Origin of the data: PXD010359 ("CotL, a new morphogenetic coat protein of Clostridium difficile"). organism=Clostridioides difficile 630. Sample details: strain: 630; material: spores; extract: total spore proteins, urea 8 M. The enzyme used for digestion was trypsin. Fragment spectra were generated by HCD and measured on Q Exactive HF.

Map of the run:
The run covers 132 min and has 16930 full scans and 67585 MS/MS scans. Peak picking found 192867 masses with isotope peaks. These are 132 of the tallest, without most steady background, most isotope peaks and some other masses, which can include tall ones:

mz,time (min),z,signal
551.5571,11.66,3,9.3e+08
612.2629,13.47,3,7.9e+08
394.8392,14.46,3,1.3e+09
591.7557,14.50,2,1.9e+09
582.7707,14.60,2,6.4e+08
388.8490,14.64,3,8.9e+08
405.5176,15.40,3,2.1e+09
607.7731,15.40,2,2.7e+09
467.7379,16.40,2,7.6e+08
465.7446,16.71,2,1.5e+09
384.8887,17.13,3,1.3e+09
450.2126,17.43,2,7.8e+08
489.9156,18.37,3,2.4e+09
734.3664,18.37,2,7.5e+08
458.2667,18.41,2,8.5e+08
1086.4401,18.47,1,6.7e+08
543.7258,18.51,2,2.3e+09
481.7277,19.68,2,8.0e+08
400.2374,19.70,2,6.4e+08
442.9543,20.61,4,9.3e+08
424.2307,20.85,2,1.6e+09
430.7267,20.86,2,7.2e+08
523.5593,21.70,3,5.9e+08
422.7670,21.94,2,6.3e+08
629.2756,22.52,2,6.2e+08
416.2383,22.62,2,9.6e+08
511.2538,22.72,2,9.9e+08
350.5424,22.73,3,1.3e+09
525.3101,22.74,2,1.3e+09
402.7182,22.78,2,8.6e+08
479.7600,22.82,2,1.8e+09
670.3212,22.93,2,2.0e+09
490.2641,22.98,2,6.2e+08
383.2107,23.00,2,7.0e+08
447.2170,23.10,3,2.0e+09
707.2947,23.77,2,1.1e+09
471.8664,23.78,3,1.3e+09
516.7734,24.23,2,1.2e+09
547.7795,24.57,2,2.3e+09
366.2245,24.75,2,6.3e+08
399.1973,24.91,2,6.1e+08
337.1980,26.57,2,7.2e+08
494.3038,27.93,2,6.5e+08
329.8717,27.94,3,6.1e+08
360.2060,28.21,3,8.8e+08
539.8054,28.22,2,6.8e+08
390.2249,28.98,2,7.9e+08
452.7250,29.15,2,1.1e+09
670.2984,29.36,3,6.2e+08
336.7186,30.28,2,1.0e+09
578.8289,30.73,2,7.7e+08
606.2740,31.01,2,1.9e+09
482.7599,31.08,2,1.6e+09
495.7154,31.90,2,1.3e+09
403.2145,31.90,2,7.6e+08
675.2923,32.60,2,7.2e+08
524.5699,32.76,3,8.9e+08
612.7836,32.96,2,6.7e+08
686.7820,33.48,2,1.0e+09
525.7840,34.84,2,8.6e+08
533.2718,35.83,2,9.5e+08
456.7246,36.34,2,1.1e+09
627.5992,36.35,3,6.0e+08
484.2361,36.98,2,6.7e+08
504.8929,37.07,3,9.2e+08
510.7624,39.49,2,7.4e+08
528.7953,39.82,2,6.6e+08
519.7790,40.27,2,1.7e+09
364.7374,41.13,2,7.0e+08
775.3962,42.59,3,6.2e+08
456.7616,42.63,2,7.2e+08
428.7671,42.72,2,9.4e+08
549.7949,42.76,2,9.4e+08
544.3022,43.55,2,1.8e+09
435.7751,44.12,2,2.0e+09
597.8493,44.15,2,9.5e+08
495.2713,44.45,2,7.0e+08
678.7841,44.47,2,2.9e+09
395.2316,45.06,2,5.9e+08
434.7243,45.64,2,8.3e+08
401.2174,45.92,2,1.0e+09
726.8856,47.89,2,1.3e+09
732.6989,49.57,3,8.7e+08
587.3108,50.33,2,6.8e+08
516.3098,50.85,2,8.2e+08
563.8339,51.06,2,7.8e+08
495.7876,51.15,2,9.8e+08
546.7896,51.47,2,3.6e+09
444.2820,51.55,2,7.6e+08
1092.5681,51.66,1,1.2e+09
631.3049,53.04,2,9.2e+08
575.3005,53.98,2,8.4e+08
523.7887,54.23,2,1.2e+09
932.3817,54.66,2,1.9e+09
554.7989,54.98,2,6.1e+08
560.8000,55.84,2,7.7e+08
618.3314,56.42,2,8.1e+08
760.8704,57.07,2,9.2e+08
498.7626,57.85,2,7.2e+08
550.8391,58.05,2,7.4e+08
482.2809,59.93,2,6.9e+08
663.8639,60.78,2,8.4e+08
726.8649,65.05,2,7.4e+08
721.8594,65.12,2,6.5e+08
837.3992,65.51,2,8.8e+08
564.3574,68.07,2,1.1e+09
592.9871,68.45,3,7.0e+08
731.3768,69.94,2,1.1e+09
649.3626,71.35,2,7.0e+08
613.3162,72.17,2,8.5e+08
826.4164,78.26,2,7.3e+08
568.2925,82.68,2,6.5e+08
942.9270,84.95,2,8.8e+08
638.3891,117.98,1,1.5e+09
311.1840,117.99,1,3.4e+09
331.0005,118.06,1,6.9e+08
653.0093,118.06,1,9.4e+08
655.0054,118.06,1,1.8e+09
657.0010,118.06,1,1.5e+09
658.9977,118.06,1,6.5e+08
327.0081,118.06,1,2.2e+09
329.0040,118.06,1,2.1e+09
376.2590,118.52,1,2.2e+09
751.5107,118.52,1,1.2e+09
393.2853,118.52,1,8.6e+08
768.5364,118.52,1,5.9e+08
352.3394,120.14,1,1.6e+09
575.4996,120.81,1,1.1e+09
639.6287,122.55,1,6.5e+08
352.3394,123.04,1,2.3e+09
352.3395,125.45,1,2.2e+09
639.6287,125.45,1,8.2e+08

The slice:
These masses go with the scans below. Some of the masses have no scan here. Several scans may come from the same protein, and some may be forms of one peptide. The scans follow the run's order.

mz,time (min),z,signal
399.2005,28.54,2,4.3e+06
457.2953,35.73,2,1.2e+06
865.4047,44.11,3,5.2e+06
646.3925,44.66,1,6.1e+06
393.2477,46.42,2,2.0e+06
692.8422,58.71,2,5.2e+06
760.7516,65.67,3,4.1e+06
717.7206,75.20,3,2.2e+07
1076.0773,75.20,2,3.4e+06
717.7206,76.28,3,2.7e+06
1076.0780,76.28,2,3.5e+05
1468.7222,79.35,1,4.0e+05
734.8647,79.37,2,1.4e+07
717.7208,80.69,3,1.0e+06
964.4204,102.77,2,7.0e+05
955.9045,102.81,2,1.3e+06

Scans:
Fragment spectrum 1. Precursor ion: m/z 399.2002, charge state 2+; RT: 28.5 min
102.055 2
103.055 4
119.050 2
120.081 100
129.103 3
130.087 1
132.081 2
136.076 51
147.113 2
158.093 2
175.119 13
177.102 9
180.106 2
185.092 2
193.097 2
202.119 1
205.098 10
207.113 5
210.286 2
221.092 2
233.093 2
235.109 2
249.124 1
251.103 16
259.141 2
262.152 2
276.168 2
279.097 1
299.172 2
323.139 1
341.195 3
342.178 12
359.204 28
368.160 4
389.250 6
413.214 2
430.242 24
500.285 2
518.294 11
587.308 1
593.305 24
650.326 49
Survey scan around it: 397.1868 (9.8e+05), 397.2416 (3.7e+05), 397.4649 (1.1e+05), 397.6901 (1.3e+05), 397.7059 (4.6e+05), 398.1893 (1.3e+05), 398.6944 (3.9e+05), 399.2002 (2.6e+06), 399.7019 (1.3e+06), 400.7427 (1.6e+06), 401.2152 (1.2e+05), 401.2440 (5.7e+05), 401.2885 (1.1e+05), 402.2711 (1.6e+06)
Ions assigned: 120.081 F immonium; 136.076 Y immonium; 158.093 y1-NH3; 175.119 y1; 177.102 a2; 185.092 internal PS; 193.097 internal GY-CO; 205.098 b2; 207.113 y4-NH3++; 221.092 internal GY; 235.109 internal YA; 262.152 y2; 341.195 y3-H2O; 342.178 y3-NH3; 359.204 y3; 368.160 b3; 413.214 y4-NH3; 430.242 y4; 593.305 y5; 650.326 y6
Call: FGYAPSR - confident
Source protein: Spore coat peptide assembly protein CotJB 2 (cotJB2, Q181Y6)

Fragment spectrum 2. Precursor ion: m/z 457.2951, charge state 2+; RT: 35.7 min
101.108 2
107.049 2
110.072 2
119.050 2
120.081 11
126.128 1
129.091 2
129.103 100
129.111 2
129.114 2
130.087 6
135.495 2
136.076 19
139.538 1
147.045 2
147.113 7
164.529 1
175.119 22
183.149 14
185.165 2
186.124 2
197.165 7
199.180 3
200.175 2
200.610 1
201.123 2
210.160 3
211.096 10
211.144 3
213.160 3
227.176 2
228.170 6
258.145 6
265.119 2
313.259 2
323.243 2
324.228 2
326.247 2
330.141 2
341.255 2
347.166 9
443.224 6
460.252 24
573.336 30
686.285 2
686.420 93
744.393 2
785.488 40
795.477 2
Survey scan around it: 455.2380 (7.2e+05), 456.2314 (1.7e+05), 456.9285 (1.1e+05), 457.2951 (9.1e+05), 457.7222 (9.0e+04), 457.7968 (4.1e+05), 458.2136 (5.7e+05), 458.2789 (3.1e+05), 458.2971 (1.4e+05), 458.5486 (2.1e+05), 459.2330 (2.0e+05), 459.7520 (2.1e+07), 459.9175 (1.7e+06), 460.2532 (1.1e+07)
Ions assigned: 101.108 a1; 129.114 R immonium; 175.119 y1; 185.165 internal VL-CO; 199.180 internal LI-CO; 200.175 a2; 210.160 b2-H2O; 211.144 b2-NH3; 213.160 internal VL; 227.176 internal LI; 228.170 b2; 313.259 a3; 323.243 b3-H2O; 324.228 b3-NH3; 330.141 y3-NH3; 341.255 b3; 347.166 y3; 443.224 y4-NH3; 460.252 y4; 573.336 y5; 686.420 y6; 785.488 y7
Call: KVLIIGDR - confident
Source protein: Glycine reductase complex selenoprotein A (Selenocysteine) (grdA, Q185M6)

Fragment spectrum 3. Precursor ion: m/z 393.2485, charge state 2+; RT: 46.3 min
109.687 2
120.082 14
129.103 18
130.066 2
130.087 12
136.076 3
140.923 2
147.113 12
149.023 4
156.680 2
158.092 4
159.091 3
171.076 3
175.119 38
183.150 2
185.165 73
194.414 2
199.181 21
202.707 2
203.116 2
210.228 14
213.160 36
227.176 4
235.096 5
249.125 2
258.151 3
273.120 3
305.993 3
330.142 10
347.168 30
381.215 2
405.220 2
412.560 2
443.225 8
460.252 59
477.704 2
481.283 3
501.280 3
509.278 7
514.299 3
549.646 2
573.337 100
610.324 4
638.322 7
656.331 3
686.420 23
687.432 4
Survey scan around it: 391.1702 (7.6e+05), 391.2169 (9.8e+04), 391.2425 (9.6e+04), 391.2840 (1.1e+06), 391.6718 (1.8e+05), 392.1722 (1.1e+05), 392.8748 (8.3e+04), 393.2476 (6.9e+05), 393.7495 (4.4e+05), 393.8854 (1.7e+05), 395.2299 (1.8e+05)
Against scan 2, the neutral mass is about 128.09 Da lighter. The peaks in common include scan 2's y1, y3, y4, y5 and y6. Shifted by that mass: that scan's b3 to 213.160 (b2 here).
Ions assigned: 158.092 y1-NH3; 175.119 y1; 185.165 a2; 199.181 internal LI-CO; 213.160 b2; 227.176 internal LI; 273.120 y2-NH3; 330.142 y3-NH3; 347.168 y3; 443.225 y4-NH3; 460.252 y4; 573.337 y5; 686.420 y6
Call: VLIIGDR - confident
Source protein: Glycine reductase complex selenoprotein A (Selenocysteine) (grdA, Q185M6)

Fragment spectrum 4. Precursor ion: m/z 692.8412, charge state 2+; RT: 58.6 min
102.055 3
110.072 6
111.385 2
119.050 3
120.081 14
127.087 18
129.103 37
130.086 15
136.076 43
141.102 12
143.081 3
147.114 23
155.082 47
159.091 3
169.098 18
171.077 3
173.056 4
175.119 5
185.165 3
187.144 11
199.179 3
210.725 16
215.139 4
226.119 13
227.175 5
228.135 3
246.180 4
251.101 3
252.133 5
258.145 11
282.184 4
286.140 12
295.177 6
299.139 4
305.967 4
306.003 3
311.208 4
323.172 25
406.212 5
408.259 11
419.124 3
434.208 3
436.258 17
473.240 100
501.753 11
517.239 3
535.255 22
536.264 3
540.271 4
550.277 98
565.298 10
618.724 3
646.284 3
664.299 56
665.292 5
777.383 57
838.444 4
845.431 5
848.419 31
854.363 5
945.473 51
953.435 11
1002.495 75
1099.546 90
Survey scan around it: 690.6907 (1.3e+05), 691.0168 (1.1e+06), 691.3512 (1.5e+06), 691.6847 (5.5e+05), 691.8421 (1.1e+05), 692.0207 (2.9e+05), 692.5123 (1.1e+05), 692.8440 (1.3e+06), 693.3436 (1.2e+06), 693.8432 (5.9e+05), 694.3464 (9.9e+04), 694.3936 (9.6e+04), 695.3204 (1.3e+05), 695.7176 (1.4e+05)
Ions assigned: 102.055 E immonium; 127.087 internal PG-CO; 129.103 y1-H2O; 130.086 y1-NH3; 141.102 internal PA-CO; 147.114 y1; 155.082 internal PG; 169.098 internal PA; 173.056 b2; 226.119 internal GPA; 246.180 y2; 252.133 internal PGP; 258.145 a3; 282.184 internal PAI; 286.140 b3; 323.172 internal PGPA; 406.212 y3; 419.124 internal EEC(+57.02); 436.258 internal PGPAI; 473.240 y8++; 501.753 y9++; 517.239 y4-H2O; 535.255 y4; 550.277 y10++; 565.298 internal PGPAIE; 646.284 y5-H2O; 664.299 y5; 777.383 y6; 848.419 y7; 945.473 y8; 1002.495 y9; 1099.546 y10
Call: DGIPGPAIEEC(+57.02)VK - confident
Source protein: Glycine reductase complex selenoprotein A (Selenocysteine) (grdA, Q185M6)

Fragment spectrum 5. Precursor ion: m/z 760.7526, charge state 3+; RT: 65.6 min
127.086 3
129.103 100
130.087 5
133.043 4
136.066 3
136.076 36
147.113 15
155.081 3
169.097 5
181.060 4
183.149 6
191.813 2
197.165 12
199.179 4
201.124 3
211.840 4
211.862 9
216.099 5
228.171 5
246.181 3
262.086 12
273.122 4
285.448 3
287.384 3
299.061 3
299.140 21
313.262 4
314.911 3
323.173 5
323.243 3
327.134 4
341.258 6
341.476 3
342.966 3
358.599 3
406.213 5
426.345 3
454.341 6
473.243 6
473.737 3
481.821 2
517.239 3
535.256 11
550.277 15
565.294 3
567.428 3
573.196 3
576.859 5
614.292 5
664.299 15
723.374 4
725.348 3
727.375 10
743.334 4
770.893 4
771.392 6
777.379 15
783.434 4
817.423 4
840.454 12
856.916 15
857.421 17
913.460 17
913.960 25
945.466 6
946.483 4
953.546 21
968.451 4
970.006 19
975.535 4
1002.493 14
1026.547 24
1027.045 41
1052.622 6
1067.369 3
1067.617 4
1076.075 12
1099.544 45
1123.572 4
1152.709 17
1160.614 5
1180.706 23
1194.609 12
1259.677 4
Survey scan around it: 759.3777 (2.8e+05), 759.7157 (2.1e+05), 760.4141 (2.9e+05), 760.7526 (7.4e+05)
Ions assigned: 129.103 y1-H2O; 130.087 y1-NH3; 133.043 C(cam) immonium; 147.113 y1; 228.171 b2; 246.181 y2; 313.262 a3; 323.173 internal PGPA; 323.243 b3-H2O; 341.258 b3; 406.213 y3; 426.345 a4; 454.341 b4; 473.243 y8++; 517.239 y4-H2O; 535.256 y4; 550.277 y10++; 567.428 b5; 664.299 y5; 770.893 y14++; 771.392 y14++ M+1; 777.379 y6; 856.916 y16++; 857.421 y16++ M+1; 913.460 y17++; 913.960 y17++ M+1; 945.466 y8; 970.006 y18++; 1002.493 y9; 1026.547 y19++; 1027.045 y19++ M+1; 1067.617 b10; 1076.075 y20++; 1099.544 y10; 1152.709 a11; 1180.706 b11; 1194.609 y11-H2O
Call: KVLIIGDRDGIPGPAIEEC(+57.02)VK as its M+1 isotope - confident
Source protein: Glycine reductase complex selenoprotein A (Selenocysteine) (grdA, Q185M6)

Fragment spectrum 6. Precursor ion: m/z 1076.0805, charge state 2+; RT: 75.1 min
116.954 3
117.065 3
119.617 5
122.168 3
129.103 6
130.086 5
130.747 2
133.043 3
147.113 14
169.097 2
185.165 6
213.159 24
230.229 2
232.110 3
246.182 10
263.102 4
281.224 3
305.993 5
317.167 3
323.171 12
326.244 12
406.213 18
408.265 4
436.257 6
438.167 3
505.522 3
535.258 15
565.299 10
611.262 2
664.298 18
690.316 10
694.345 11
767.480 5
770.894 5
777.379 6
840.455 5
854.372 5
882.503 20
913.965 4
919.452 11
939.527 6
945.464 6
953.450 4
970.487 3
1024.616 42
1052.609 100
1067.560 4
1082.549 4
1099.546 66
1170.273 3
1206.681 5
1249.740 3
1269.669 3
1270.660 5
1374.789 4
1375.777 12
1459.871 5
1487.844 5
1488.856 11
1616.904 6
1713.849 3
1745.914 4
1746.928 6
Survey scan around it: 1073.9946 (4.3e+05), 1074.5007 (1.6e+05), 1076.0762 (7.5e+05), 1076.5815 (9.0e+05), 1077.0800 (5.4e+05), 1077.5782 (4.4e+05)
Against scan 4, this peptide measures about 766.48 Da heavier. The peaks in common include that scan's y1, y2, y3, y4, y5, y6, y8 and y10. Shifted by that mass: that scan's b2 to 939.527 (b9 here), b3 to 1052.609 (b10 here).
Ions assigned: 129.103 y1-H2O; 130.086 y1-NH3; 133.043 C(cam) immonium; 147.113 y1; 169.097 internal PA; 185.165 a2; 213.159 b2; 246.182 y2; 323.171 internal PGPA; 326.244 b3; 406.213 y3; 436.257 internal PGPAI; 535.258 y4; 565.299 internal PGPAIE; 664.298 y5; 767.480 b7; 770.894 y14++; 777.379 y6; 882.503 b8; 939.527 b9; 945.464 y8; 1024.616 a10; 1052.609 b10; 1067.560 prec-NH3++; 1099.546 y10; 1206.681 b12; 1269.669 y12; 1374.789 b14; 1459.871 a15; 1487.844 b15; 1616.904 b16
Call: VLIIGDRDGIPGPAIEEC(+57.02)VK - confident
Source protein: Glycine reductase complex selenoprotein A (Selenocysteine) (grdA, Q185M6)

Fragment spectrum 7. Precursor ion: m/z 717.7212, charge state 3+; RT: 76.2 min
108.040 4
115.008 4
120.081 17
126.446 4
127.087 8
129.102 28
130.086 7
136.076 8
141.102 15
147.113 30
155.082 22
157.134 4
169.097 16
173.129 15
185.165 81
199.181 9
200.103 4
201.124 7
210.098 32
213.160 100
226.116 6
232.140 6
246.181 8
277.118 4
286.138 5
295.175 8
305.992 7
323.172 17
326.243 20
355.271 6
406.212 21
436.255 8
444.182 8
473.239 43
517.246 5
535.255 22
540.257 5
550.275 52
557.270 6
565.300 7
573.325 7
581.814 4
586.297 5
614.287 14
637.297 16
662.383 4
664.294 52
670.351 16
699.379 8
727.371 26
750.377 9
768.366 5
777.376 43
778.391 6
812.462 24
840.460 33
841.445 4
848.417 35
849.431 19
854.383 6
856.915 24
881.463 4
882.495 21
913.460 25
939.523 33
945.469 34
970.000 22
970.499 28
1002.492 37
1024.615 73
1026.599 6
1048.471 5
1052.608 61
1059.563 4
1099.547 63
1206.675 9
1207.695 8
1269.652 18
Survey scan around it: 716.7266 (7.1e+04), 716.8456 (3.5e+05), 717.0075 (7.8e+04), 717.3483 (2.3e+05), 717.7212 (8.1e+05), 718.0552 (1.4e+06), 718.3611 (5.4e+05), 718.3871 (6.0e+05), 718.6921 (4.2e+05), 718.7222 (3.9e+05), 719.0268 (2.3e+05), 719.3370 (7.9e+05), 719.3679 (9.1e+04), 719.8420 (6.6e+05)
Same neutral mass as scan 6, at another charge. Shared peaks include scan 6's y2, y3, y4, y5, y6, y8, y10 and y12.
Ions assigned: 127.087 internal PG-CO; 129.102 y1-H2O; 130.086 y1-NH3; 141.102 internal PA-CO; 147.113 y1; 155.082 internal PG; 169.097 internal PA; 185.165 a2; 213.160 b2; 226.116 internal GPA; 246.181 y2; 286.138 internal IGD; 323.172 internal PGPA; 326.243 b3; 406.212 y3; 436.255 internal PGPAI; 444.182 internal GDRD; 473.239 y8++; 517.246 y4-H2O; 535.255 y4; 550.275 y10++; 565.300 internal PGPAIE; 664.294 y5; 777.376 y6; 848.417 y7; 856.915 y16++; 882.495 b8; 913.460 y17++; 939.523 b9; 945.469 y8; 970.000 y18++; 970.499 y18++ M+1; 1002.492 y9; 1024.615 a10; 1052.608 b10; 1099.547 y10; 1206.675 b12; 1269.652 y12
Call: VLIIGDRDGIPGPAIEEC(+57.02)VK - confident
Source protein: Glycine reductase complex selenoprotein A (Selenocysteine) (grdA, Q185M6)

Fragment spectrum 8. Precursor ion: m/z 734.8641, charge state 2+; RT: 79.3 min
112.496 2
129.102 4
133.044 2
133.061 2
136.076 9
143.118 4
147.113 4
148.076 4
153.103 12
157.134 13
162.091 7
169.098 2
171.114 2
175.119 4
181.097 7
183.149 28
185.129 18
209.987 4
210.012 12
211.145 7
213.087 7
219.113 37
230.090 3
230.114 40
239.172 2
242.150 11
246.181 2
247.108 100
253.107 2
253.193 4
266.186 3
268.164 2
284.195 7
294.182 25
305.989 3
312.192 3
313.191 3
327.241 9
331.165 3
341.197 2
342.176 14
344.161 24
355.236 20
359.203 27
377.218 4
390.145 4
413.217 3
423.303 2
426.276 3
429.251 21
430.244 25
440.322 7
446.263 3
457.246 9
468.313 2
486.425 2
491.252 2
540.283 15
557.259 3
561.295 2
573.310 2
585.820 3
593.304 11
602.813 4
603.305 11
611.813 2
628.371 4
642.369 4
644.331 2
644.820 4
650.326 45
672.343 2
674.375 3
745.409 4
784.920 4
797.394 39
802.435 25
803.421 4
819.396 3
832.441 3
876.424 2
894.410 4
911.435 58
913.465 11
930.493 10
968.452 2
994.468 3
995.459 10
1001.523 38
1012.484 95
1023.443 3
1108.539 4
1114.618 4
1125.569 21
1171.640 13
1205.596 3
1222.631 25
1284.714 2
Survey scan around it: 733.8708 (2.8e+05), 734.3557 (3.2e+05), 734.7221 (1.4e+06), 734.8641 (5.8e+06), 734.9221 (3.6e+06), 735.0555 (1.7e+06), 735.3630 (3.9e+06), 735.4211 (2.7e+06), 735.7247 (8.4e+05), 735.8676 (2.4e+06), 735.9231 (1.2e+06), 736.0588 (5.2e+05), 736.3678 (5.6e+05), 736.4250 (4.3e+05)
Compared with scan 1, this peptide measures about 671.33 Da heavier. The peaks in common include scan 1's y1, y3, y4, y5 and y6. Moved by the same mass: that scan's b2 to 876.424 (b8 here).
Ions assigned: 136.076 Y immonium; 162.091 a1; 169.098 internal AP; 175.119 y1; 183.149 internal PL-CO; 211.145 internal PL; 219.113 a2; 247.108 b2; 268.164 internal GPL; 294.182 internal PLT-H2O; 312.192 internal PLT; 341.197 y3-H2O; 342.176 y3-NH3; 344.161 b3; 359.203 y3; 413.217 y4-NH3; 429.251 a4; 430.244 y4; 457.246 b4; 540.283 b5-H2O; 593.304 y5; 602.813 y11-H2O++; 603.305 y11-NH3++; 611.813 y11++; 650.326 y6; 672.343 b6; 797.394 y7; 819.396 b7; 876.424 b8; 894.410 y8-NH3; 911.435 y8; 994.468 y9-H2O; 995.459 y9-NH3; 1012.484 y9; 1108.539 y10-NH3; 1125.569 y10; 1205.596 y11-NH3; 1222.631 y11
Call: (+26.02)-YGPLTNFGYAPSR - fairly confident
Source protein: Spore coat peptide assembly protein CotJB 2 (cotJB2, Q181Y6)

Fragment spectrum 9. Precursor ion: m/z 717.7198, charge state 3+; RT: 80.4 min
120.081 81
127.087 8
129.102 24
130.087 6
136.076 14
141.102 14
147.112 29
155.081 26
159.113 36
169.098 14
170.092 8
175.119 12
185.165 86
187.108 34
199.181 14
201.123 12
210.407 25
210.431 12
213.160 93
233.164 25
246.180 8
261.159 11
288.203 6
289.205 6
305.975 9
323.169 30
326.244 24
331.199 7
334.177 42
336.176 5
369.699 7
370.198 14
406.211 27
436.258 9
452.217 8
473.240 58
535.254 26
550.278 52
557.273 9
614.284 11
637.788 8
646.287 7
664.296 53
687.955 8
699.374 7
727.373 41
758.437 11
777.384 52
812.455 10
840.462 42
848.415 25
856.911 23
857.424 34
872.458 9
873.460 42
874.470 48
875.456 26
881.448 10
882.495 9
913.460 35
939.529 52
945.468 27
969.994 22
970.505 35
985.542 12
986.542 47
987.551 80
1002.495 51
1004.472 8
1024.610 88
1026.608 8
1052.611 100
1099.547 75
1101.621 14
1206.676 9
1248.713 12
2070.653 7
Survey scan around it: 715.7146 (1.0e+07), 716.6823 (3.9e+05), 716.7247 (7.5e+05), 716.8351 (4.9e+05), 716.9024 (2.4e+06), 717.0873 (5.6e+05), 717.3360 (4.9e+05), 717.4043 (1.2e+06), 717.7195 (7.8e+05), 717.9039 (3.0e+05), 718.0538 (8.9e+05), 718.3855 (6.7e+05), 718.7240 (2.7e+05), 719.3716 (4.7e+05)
The same precursor as scan 7, but 4 min later. The peaks in common include that scan's y8, y8++, y9, y10, y10++, y16++, y17++ and y18++.
Ions assigned: 127.087 internal PG-CO; 129.102 y1-H2O; 130.087 y1-NH3; 141.102 internal PA-CO; 147.112 y1; 155.081 internal PG; 169.098 internal PA; 185.165 a2; 213.160 b2; 246.180 y2; 323.169 internal PGPA; 326.244 b3; 406.211 y3; 436.258 internal PGPAI; 473.240 y8++; 535.254 y4; 550.278 y10++; 646.287 y5-H2O; 664.296 y5; 777.384 y6; 848.415 y7; 856.911 y16++; 873.460 b17++; 882.495 b8; 913.460 y17++; 939.529 b9; 945.468 y8; 969.994 y18++; 1002.495 y9; 1024.610 a10; 1052.611 b10; 1099.547 y10; 1206.676 b12
Call: VLIIGDRDGIPGPAIEEC(+57.02)VK - confident
Source protein: Glycine reductase complex selenoprotein A (Selenocysteine) (grdA, Q185M6)

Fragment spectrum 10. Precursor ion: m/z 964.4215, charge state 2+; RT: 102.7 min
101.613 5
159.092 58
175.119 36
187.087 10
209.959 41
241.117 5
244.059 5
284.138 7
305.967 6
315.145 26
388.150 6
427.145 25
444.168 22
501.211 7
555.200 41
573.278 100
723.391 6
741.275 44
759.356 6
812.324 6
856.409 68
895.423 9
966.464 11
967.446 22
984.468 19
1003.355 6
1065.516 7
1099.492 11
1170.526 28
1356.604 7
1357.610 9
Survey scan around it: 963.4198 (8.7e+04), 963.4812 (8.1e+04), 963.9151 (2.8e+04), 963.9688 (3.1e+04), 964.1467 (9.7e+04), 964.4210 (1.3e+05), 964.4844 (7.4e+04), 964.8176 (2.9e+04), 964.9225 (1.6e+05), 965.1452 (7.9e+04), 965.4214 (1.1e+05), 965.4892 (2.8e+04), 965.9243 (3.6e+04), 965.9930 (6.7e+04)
Ions assigned: 159.092 W immonium; 175.119 y1; 284.138 internal PW; 315.145 internal WQ; 444.168 b3; 501.211 internal QWAD; 555.200 b4-NH3; 573.278 y4; 741.275 b5-NH3; 759.356 y5; 812.324 b6-NH3; 856.409 y6; 966.464 y7-H2O; 967.446 y7-NH3; 984.468 y7; 1099.492 y8; 1170.526 y9; 1356.604 y10; 1357.610 y10 M+1
Call: C(+57.02)PWQWADQPWPWDR - confident
Source protein: Spore coat peptide assembly protein CotJB 2 (cotJB2, Q181Y6)

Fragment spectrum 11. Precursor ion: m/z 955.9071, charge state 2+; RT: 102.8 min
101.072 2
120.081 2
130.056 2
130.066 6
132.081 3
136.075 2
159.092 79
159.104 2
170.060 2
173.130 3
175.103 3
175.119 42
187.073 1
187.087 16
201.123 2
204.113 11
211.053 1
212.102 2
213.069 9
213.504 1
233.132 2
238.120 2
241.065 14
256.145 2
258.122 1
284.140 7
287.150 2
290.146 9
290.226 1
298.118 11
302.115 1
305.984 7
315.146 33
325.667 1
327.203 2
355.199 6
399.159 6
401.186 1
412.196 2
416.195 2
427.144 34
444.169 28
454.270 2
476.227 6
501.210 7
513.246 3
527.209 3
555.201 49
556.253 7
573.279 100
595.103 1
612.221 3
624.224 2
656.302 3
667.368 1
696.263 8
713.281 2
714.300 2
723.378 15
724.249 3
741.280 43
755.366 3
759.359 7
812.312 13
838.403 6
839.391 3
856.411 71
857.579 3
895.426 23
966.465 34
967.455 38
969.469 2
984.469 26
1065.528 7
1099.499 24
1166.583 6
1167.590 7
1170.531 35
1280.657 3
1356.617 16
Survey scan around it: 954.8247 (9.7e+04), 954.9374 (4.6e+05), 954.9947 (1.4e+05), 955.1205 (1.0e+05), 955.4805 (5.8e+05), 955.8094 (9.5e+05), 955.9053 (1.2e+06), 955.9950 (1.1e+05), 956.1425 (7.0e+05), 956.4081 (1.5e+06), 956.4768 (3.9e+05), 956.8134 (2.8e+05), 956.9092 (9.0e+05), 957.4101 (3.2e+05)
Against scan 10, the neutral mass is about 17.03 Da lighter. The peaks in common include that scan's y1, y4, y5, y6, y7, y8, y9 and y10. Shifted by that mass: that scan's b3 to 427.144.
Ions assigned: 101.072 Q immonium; 159.092 W immonium; 175.119 y1; 187.073 internal AD; 213.069 a2; 241.065 b2; 256.145 internal PW-CO; 258.122 internal WA; 284.140 internal PW; 287.150 internal WQ-CO; 290.146 y2; 302.115 internal WD; 315.146 internal WQ; 412.196 internal PWQ; 427.144 b3; 476.227 y3; 501.210 internal QWAD; 527.209 a4; 555.201 b4; 556.253 y4-NH3; 573.279 y4; 724.249 b5-NH3; 741.280 b5; 759.359 y5; 812.312 b6; 838.403 y6-H2O; 839.391 y6-NH3; 856.411 y6; 966.465 y7-H2O; 967.455 y7-NH3; 984.469 y7; 1099.499 y8; 1170.531 y9; 1356.617 y10
Call: C(+39.99)PWQWADQPWPWDR - leaning
Source protein: Spore coat peptide assembly protein CotJB 2 (cotJB2, Q181Y6), if the peptide is right

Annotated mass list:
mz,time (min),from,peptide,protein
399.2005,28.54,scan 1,FGYAPSR,cotJB2
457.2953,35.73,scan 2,KVLIIGDR,grdA
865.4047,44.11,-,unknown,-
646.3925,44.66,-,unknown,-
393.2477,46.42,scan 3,VLIIGDR,grdA
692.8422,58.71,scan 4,DGIPGPAIEEC(+57.02)VK,grdA
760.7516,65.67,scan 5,KVLIIGDRDGIPGPAIEEC(+57.02)VK as its M+1 isotope,grdA
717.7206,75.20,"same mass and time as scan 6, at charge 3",VLIIGDRDGIPGPAIEEC(+57.02)VK,grdA
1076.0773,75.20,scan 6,VLIIGDRDGIPGPAIEEC(+57.02)VK,grdA
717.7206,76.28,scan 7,VLIIGDRDGIPGPAIEEC(+57.02)VK,grdA
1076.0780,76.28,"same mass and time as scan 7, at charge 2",VLIIGDRDGIPGPAIEEC(+57.02)VK,grdA
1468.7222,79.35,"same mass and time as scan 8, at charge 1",(+26.02)-YGPLTNFGYAPSR,cotJB2
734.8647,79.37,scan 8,(+26.02)-YGPLTNFGYAPSR,cotJB2
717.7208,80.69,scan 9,VLIIGDRDGIPGPAIEEC(+57.02)VK,grdA
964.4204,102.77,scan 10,C(+57.02)PWQWADQPWPWDR,cotJB2
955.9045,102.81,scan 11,C(+39.99)PWQWADQPWPWDR (uncertain),"cotJB2, if the peptide is right"

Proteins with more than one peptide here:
- Scans 1, 8 and 10: 3 peptides of Spore coat peptide assembly protein CotJB 2 (cotJB2, Q181Y6). These scans cover residues 58-84 of its 88 residues. Scan 11 may belong here too.
- Scans 2, 3, 4, 5, 6, 7 and 9: 5 peptides of Glycine reductase complex selenoprotein A (Selenocysteine) (grdA, Q185M6). These scans cover residues 8-28 of its 157 residues.